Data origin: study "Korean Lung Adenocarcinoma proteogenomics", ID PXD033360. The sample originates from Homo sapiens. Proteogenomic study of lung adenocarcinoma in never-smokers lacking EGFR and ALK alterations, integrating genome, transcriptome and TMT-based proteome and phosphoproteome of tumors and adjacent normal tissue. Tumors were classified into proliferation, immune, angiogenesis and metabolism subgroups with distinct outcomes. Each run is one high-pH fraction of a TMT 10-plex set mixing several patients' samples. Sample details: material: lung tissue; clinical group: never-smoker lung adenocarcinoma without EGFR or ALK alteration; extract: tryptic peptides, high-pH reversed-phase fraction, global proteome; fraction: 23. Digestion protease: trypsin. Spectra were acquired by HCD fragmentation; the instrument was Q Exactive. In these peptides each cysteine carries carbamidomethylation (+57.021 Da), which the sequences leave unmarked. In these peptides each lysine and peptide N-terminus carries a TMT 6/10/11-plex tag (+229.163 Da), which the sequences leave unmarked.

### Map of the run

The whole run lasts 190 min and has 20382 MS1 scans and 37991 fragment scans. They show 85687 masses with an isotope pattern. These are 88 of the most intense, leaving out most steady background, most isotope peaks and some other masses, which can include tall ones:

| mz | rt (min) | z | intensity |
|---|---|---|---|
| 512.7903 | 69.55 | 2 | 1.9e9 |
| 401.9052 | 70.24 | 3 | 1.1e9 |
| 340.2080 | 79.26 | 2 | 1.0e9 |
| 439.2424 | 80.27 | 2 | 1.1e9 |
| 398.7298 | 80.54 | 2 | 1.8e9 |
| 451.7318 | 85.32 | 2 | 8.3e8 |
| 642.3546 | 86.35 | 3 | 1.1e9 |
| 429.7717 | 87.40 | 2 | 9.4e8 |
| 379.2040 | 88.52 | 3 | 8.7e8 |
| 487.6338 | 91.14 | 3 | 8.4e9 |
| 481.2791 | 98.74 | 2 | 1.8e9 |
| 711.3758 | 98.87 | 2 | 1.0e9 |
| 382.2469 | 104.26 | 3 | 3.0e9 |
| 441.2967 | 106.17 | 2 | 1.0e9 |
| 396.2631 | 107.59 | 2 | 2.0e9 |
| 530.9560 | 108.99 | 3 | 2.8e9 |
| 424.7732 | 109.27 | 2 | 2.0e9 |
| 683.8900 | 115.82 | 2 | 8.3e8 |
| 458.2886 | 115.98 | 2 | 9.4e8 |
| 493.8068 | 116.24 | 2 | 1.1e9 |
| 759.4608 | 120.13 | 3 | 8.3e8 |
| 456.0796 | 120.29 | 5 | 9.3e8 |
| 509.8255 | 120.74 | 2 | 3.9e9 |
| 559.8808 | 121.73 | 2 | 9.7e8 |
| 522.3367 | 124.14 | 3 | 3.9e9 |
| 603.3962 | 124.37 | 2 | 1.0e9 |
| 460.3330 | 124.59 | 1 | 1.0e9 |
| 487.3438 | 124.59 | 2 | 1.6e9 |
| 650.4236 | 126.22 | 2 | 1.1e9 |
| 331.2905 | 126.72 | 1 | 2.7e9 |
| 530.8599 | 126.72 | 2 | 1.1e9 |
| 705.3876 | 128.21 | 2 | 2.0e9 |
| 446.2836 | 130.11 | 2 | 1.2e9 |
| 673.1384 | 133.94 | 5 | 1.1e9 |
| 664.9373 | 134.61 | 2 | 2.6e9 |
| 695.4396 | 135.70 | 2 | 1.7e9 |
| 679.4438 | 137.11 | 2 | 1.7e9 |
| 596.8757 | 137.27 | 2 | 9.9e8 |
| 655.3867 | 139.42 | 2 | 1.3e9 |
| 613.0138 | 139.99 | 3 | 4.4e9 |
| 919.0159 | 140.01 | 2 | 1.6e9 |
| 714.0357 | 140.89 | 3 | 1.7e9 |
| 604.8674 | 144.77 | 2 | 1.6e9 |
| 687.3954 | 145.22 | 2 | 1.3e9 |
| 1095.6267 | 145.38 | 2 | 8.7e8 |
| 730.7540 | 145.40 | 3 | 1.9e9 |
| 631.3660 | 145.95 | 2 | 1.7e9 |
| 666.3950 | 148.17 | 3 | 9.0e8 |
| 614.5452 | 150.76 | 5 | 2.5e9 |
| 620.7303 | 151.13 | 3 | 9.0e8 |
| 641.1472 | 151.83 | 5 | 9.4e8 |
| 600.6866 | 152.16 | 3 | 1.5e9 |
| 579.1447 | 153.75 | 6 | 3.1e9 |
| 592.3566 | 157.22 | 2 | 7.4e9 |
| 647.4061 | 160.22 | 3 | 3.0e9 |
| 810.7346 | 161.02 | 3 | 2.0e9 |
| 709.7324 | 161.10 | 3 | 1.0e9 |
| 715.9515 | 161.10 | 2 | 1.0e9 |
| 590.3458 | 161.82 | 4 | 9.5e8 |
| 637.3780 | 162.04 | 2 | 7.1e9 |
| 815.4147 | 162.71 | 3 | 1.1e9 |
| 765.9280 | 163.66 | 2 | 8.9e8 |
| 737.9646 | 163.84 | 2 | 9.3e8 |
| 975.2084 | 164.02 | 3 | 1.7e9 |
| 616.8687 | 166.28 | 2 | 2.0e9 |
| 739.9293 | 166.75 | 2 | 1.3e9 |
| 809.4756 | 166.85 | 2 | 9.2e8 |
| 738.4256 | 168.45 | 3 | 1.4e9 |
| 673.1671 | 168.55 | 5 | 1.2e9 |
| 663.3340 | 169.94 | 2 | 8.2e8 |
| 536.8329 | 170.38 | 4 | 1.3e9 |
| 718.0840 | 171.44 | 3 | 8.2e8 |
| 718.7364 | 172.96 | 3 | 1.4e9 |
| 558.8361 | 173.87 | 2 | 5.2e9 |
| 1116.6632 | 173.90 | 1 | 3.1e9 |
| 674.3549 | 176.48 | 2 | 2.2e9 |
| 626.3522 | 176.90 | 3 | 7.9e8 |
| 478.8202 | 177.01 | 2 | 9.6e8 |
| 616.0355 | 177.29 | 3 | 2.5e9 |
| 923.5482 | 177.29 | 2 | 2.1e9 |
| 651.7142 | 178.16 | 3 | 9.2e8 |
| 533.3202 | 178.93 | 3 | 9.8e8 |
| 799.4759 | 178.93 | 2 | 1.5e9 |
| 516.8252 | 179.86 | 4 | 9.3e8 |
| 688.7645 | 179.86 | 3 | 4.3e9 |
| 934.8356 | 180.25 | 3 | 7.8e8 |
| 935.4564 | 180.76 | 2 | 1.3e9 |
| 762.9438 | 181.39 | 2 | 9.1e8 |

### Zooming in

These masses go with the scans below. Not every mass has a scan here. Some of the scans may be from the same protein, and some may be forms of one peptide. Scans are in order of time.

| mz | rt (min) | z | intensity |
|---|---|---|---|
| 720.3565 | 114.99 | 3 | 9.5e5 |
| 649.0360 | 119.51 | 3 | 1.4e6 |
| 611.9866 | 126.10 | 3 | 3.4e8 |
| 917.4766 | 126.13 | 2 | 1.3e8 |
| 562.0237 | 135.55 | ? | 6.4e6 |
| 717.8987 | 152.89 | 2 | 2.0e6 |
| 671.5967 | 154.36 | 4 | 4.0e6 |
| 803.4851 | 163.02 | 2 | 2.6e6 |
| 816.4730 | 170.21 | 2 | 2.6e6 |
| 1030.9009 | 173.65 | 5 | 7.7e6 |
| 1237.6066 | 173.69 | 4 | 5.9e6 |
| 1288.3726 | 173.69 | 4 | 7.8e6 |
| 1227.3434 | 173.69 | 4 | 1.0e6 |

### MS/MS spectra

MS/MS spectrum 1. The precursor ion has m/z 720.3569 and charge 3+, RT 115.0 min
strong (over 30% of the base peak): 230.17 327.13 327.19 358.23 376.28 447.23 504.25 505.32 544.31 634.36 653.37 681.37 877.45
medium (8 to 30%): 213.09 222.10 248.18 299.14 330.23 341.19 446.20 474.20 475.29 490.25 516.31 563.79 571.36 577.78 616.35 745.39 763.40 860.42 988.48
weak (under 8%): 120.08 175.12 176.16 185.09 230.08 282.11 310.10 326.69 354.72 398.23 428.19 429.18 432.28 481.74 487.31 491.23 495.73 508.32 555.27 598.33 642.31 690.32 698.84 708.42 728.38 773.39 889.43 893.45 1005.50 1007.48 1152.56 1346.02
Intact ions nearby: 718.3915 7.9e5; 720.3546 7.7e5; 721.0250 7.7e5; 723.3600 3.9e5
Match: QWHPDNFQNEEEK [secure]
Marked peaks:
y1 376.28
y2 505.32
y3 634.36
y4 763.40
y5 877.45
y6 1005.50
y7 1152.56
b1 358.23
b2 544.31
b3 681.37
b3++ 341.19
b5 893.45
b5++ 447.23
b6 1007.48
b6++ 504.25
b7++ 577.78
b9++ 698.84
y2-H2O 487.31
y3-H2O 616.35
y4-H2O 745.39
y5-NH3 860.42
y6-NH3 988.48
b6-NH3++ 495.73
b9-NH3++ 690.32
a1 330.23
a2 516.31
a3 653.37
internal-PD-CO 185.09
internal-PD 213.09
internal-DN 230.08
internal-PDN 327.13
internal-PDNF 474.20
imm. F 120.08
whole tag 230.17

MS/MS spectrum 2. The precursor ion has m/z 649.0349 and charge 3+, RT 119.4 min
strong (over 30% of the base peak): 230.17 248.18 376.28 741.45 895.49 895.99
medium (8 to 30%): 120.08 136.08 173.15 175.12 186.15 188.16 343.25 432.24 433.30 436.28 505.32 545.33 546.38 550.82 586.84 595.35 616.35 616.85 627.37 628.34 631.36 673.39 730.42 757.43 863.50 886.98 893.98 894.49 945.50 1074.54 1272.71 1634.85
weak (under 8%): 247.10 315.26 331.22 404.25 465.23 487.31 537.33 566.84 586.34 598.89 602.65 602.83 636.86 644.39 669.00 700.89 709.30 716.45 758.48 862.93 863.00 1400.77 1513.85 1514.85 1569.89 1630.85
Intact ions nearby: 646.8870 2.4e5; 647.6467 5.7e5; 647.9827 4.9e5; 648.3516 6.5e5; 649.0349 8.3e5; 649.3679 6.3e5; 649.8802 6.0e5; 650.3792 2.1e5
Match: W[Oxidation]LQGSQELPREK [probable]
Marked peaks:
y1 376.28
y2 505.32
y3++ 331.22
y4 758.48
y5++ 436.28
y9 1272.71
y9++ 636.86
y10 1400.77
y10++ 700.89
y11 1513.85
y11++ 757.43
b1 432.24
b2 545.33
b3 673.39
b6 945.50
b7 1074.54
y2-H2O 487.31
y3-NH3 644.39
y4-NH3 741.45
y9-NH3++ 628.34
a1 404.25
whole tag 230.17
y11 isotope 1514.85

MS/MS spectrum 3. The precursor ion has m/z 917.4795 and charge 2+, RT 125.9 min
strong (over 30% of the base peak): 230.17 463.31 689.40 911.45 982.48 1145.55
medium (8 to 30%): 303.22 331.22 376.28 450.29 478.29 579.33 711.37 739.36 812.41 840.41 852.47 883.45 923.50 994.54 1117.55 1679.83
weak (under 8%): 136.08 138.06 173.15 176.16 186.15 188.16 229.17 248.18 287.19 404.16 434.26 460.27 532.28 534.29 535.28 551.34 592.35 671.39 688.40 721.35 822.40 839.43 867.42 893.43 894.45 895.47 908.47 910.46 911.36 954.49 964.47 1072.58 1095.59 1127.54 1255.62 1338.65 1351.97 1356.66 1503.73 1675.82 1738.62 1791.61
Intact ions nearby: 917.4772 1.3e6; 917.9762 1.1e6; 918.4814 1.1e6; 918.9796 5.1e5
Match: TFTCTAAYPESK [secure]
Marked peaks:
y1 376.28
y2 463.31
y3 592.35
y4 689.40
y5 852.47
y6 923.50
y7 994.54
y8 1095.59
y9 1255.62
y10 1356.66
y11 1503.73
b1 331.22
b2 478.29
b3 579.33
b4 739.36
b5 840.41
b6 911.45
b7 982.48
b8 1145.55
y4-H2O 671.39
y10-H2O 1338.65
b2-H2O 460.27
b4-H2O 721.35
b5-H2O 822.40
b6-H2O 893.43
b7-H2O 964.47
b8-H2O 1127.54
a1 303.22
a2 450.29
a3 551.34
a4 711.37
a5 812.41
a6 883.45
a7 954.49
a8 1117.55
precursor-H2O++ 908.47
internal-CTAA 404.16
imm. Y 136.08
whole tag 230.17

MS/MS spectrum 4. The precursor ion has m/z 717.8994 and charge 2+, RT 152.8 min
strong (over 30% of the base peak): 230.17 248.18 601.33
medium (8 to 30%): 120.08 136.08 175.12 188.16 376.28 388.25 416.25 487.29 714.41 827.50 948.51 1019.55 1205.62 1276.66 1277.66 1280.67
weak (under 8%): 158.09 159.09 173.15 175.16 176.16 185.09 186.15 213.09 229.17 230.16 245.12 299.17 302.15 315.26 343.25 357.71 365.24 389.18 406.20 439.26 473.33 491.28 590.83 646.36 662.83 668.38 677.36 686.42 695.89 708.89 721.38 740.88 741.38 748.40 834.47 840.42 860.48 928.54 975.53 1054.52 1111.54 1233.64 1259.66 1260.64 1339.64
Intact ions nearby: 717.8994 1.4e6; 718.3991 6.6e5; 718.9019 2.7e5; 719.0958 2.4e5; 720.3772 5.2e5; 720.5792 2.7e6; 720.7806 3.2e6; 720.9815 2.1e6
Match: WANLLTTSGSR [secure]
Marked peaks:
y1 175.12
y4 406.20
y7 721.38
y8 834.47
y9 948.51
y10 1019.55
b1 416.25
b2 487.29
b3 601.33
b4 714.41
b5 827.50
b6 928.54
y1-NH3 158.09
y2-NH3 245.12
y3-NH3 302.15
y4-NH3 389.18
a1 388.25
a4 686.42
precursor-H2O++ 708.89
internal-ANL 299.17
imm. W 159.09
whole tag 230.17

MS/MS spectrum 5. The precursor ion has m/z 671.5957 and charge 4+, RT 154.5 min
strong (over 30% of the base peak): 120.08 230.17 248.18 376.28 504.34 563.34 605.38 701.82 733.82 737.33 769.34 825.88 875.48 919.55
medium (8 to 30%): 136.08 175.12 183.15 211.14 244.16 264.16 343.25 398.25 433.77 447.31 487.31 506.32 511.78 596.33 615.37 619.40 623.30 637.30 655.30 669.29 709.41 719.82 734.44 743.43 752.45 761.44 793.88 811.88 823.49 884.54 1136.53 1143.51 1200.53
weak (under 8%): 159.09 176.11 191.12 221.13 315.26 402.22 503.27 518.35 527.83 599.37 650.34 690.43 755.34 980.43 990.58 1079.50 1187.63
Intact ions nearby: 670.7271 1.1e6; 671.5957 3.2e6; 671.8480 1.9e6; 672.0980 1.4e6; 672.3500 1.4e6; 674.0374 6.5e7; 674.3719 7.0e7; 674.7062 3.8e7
Match: GDTFSCM[Oxidation]VGHEALPLAFTQK [secure]
Marked peaks:
y1 376.28
y2 504.34
y3 605.38
y4 752.45
y5 823.49
y14+++ 596.33
b2 402.22
b3 503.27
b4 650.34
b8 1143.51
b9 1200.53
b10++ 669.29
b11++ 733.82
b12++ 769.34
b13++ 825.88
y2-NH3 487.31
y2-NH3++ 244.16
y4-H2O 734.44
y6-NH3 919.55
b7-CH4SO 980.43
b8-CH4SO 1079.50
b9-CH4SO 1136.53
internal-LP-CO 183.15
internal-LP 211.14
imm. F 120.08
whole tag 230.17

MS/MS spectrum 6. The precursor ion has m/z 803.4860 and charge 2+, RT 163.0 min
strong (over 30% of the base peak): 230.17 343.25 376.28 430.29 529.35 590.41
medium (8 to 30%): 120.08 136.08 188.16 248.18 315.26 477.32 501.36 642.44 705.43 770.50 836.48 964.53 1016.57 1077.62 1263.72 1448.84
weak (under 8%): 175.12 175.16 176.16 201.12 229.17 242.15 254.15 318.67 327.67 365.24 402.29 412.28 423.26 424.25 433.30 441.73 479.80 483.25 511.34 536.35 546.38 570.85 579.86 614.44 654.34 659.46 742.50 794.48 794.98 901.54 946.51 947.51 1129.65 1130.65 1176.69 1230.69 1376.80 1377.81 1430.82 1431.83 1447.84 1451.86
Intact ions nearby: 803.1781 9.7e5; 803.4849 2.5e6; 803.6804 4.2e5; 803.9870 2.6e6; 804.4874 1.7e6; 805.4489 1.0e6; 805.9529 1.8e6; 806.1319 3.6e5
Match: LSVLQMDITK [secure]
Marked peaks:
y1 376.28
y2 477.32
y3 590.41
y4 705.43
y5 836.48
y6 964.53
y7 1077.62
y8 1176.69
y9 1263.72
b1 343.25
b2 430.29
b3 529.35
b4 642.44
b5 770.50
b6 901.54
b7 1016.57
b8 1129.65
b9 1230.69
y6-H2O 946.51
y6-NH3 947.51
b2-H2O 412.28
b3-H2O 511.34
a1 315.26
a2 402.29
a3 501.36
a4 614.44
a5 742.50
precursor-H2O++ 794.48
precursor-NH3++ 794.98
internal-LQ 242.15
whole tag 230.17
b8 isotope 1130.65

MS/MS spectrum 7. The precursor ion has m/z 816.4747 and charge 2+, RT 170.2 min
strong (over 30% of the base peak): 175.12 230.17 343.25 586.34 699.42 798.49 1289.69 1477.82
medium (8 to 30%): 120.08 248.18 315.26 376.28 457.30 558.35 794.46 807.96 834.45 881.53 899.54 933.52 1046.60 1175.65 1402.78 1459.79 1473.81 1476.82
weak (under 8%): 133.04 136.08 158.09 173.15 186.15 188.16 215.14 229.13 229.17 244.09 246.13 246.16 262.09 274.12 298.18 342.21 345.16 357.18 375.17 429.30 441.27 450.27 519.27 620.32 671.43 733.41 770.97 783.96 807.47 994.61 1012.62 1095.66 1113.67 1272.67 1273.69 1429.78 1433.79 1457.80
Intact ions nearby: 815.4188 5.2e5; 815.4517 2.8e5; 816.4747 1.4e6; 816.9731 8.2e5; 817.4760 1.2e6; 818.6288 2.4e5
Match: LNELVTLTCLAR [secure]
Marked peaks:
y1 175.12
y2 246.16
y4 519.27
y5 620.32
y6 733.41
y7 834.45
y8 933.52
y9 1046.60
y10 1175.65
y11 1289.69
b1 343.25
b2 457.30
b3 586.34
b4 699.42
b5 798.49
b6 899.54
b7 1012.62
b8 1113.67
b9 1273.69
y1-NH3 158.09
y2-NH3 229.13
y3-NH3 342.21
y11-NH3 1272.67
b6-H2O 881.53
b7-H2O 994.61
b8-H2O 1095.66
a1 315.26
a2 429.30
a3 558.35
a4 671.43
precursor-H2O++ 807.47
precursor-NH3++ 807.96
internal-TL 215.14
internal-NE 244.09
internal-CL-CO 246.13
internal-TC 262.09
internal-CL 274.12
internal-CLA 345.16
internal-NEL 357.18
internal-LTC 375.17
imm. C(cam) 133.04
whole tag 230.17

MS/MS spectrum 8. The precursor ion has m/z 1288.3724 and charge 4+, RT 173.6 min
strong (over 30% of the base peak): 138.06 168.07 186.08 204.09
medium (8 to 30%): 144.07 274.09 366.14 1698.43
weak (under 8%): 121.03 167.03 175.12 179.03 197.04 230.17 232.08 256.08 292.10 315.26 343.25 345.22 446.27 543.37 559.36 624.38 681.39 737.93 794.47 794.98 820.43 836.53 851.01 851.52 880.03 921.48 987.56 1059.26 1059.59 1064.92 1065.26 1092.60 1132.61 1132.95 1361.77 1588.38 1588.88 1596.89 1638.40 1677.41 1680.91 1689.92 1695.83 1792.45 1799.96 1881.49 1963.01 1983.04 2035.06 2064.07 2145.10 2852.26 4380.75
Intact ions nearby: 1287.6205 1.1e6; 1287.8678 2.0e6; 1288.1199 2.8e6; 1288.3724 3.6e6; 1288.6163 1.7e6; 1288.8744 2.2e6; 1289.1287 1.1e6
Match: LSLHRPALEDLLLGSEANLTCTLTGLR carrying about 1956 Da of N-glycan of unsettled composition, taking the precursor as the M+2 isotope peak [probable]
Marked peaks:
y1 175.12
y3 345.22
y4 446.27
y5 559.36
y7 820.43
y8 921.48
b1 343.25
b3 543.37
b5 836.53
b10 1361.77
b10++ 681.39
b11++ 737.93
b12++ 794.47
b13++ 851.01
b16++ 987.56
a1 315.26
ox HexNAc fragment 138.06
ox HexNAc fragment 144.07
ox HexNAc-2H2O 168.07
ox HexNAc-H2O 186.08
ox HexNAc 204.09
ox HexHexNAc 366.14
Y0+++ 1064.92
Y1+++ 1132.61
Y0++ 1596.89
Y1++ 1698.43
Y2++ 1799.96
whole tag 230.17
b12++ isotope 794.98
b13++ isotope 851.52
Y0+++ isotope 1065.26
Y1+++ isotope 1132.95

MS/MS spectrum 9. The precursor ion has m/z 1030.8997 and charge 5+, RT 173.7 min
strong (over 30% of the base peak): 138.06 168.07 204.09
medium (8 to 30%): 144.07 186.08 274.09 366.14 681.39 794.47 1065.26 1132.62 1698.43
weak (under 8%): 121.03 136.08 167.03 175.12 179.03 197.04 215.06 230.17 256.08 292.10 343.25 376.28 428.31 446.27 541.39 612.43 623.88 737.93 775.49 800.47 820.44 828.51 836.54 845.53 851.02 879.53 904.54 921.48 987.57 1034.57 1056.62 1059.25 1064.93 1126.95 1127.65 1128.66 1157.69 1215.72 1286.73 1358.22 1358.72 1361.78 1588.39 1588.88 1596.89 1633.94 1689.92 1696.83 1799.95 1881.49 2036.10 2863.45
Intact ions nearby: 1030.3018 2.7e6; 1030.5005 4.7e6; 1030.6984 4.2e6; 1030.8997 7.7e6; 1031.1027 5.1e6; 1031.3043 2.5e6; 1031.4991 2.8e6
Match: LSLHRPALEDLLLGSEANLTCTLTGLR, glycosylated (about 1956 Da of glycan, composition uncertain), taking the precursor as the M+2 isotope peak [probable]
Marked peaks:
y1 175.12
y4 446.27
y7 820.44
y8 921.48
y9 1034.57
b1 343.25
b5 836.54
b9++ 623.88
b10 1361.78
b10++ 681.39
b11++ 737.93
b12++ 794.47
b13++ 851.02
b14++ 879.53
b16++ 987.57
b19-H2O++ 1127.65
ox HexNAc fragment 138.06
ox HexNAc fragment 144.07
ox HexNAc-2H2O 168.07
ox HexNAc-H2O 186.08
ox HexNAc 204.09
ox HexHexNAc 366.14
Y0+++ 1064.93
Y1+++ 1132.62
Y0++ 1596.89
Y1++ 1698.43
Y2++ 1799.95
whole tag 230.17
Y0+++ isotope 1065.26

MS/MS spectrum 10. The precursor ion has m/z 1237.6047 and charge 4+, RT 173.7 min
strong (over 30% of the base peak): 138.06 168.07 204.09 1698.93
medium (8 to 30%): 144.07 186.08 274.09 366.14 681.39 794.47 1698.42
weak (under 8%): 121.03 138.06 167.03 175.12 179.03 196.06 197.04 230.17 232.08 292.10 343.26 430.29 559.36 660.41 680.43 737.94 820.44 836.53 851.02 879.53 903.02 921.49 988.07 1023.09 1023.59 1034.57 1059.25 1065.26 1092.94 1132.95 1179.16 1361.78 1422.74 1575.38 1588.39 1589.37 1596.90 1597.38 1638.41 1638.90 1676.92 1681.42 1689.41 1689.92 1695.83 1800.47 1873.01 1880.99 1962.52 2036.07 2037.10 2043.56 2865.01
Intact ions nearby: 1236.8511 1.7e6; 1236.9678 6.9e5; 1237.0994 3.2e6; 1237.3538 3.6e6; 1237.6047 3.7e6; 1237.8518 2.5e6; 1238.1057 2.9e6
Match: LSLHRPALEDLLLGSEANLTCTLTGLR, glycosylated (about 1753 Da of glycan, composition uncertain), taking the precursor as the M+2 isotope peak [probable]
Marked peaks:
y1 175.12
y5 559.36
y6 660.41
y7 820.44
y8 921.49
y9 1034.57
b1 343.26
b2 430.29
b4 680.43
b5 836.53
b10 1361.78
b10++ 681.39
b11++ 737.94
b12++ 794.47
b13++ 851.02
b14++ 879.53
b17++ 1023.09
ox HexNAc fragment 138.06
ox HexNAc fragment 144.07
ox HexNAc-2H2O 168.07
ox HexNAc-H2O 186.08
ox HexNAc 204.09
ox HexHexNAc 366.14
Y0++ 1596.90
Y1++ 1698.42
Y2+Fuc++ 1873.01
Y3++ 1880.99
whole tag 230.17
b17++ isotope 1023.59
Y1++ isotope 1698.93

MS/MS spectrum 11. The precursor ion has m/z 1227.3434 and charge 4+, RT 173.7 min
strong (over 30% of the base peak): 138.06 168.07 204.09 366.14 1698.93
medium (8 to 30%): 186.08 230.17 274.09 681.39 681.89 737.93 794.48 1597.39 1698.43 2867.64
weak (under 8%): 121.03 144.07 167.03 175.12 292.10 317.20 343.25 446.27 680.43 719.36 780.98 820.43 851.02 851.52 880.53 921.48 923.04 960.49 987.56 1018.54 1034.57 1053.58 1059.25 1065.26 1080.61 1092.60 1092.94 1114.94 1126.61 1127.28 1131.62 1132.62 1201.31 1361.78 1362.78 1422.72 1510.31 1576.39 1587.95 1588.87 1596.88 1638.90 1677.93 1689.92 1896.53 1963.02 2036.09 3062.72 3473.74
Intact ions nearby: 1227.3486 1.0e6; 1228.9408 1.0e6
Match: LSLHRPALEDLLLGSEANLTCTLTGLR carrying about 1712 Da of N-glycan of unsettled composition, taking the precursor as the M+2 isotope peak [probable]
Marked peaks:
y1 175.12
y4 446.27
y7 820.43
y8 921.48
y9 1034.57
b1 343.25
b4 680.43
b10 1361.78
b10++ 681.39
b11++ 737.93
b12 1587.95
b12++ 794.48
b13++ 851.02
b15++ 923.04
b16++ 987.56
ox HexNAc fragment 138.06
ox HexNAc fragment 144.07
ox HexNAc-2H2O 168.07
ox HexNAc-H2O 186.08
ox HexNAc 204.09
ox HexHexNAc 366.14
Y1+++ 1132.62
Y0++ 1596.88
Y1++ 1698.43
whole tag 230.17
b10++ isotope 681.89
b13++ isotope 851.52
b10 isotope 1362.78
Y0++ isotope 1597.39
Y1++ isotope 1698.93

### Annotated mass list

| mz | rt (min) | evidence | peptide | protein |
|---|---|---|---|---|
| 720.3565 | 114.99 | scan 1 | QWHPDNFQNEEEK | DNAJC3 |
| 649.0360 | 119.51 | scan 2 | W[Oxidation]LQGSQELPREK | IGHA1 (or a close relative) |
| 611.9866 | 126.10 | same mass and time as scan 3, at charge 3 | TFTCTAAYPESK | IGHA1 |
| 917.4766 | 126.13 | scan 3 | TFTCTAAYPESK | IGHA1 |
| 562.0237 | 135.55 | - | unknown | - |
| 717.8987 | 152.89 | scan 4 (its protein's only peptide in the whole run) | WANLLTTSGSR | MANEA (rests on one peptide) |
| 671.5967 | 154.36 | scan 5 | GDTFSCM[Oxidation]VGHEALPLAFTQK | IGHA1 |
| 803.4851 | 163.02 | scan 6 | LSVLQMDITK | HSD17B2 |
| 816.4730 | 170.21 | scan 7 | LNELVTLTCLAR | IGHA1 (or a close relative) |
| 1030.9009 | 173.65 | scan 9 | LSLHRPALEDLLLGSEANLTCTLTGLR, glycosylated (about 1956 Da of glycan, composition uncertain), taking the precursor as the M+2 isotope peak | IGHA1 (or a close relative) |
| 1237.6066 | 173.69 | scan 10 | LSLHRPALEDLLLGSEANLTCTLTGLR, glycosylated (about 1753 Da of glycan, composition uncertain), taking the precursor as the M+2 isotope peak | IGHA1 (or a close relative) |
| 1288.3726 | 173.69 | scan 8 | LSLHRPALEDLLLGSEANLTCTLTGLR with an N-glycan of about 1956 Da, composition not settled, taking the precursor as the M+2 isotope peak | IGHA1 (or a close relative) |
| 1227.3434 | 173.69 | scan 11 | LSLHRPALEDLLLGSEANLTCTLTGLR with an N-glycan of about 1712 Da, composition not settled, taking the precursor as the M+2 isotope peak | IGHA1 (or a close relative) |

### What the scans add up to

- Scans 2, 3, 5, 7, 8, 9, 10 and 11: 5 peptides of Immunoglobulin heavy constant alpha 1 (IGHA1, P01876). These scans cover residues 127-153, 201-212, 242-253, 264-275 and 308-327 of its 398 residues. 3 of the peptides could also come from a close relative.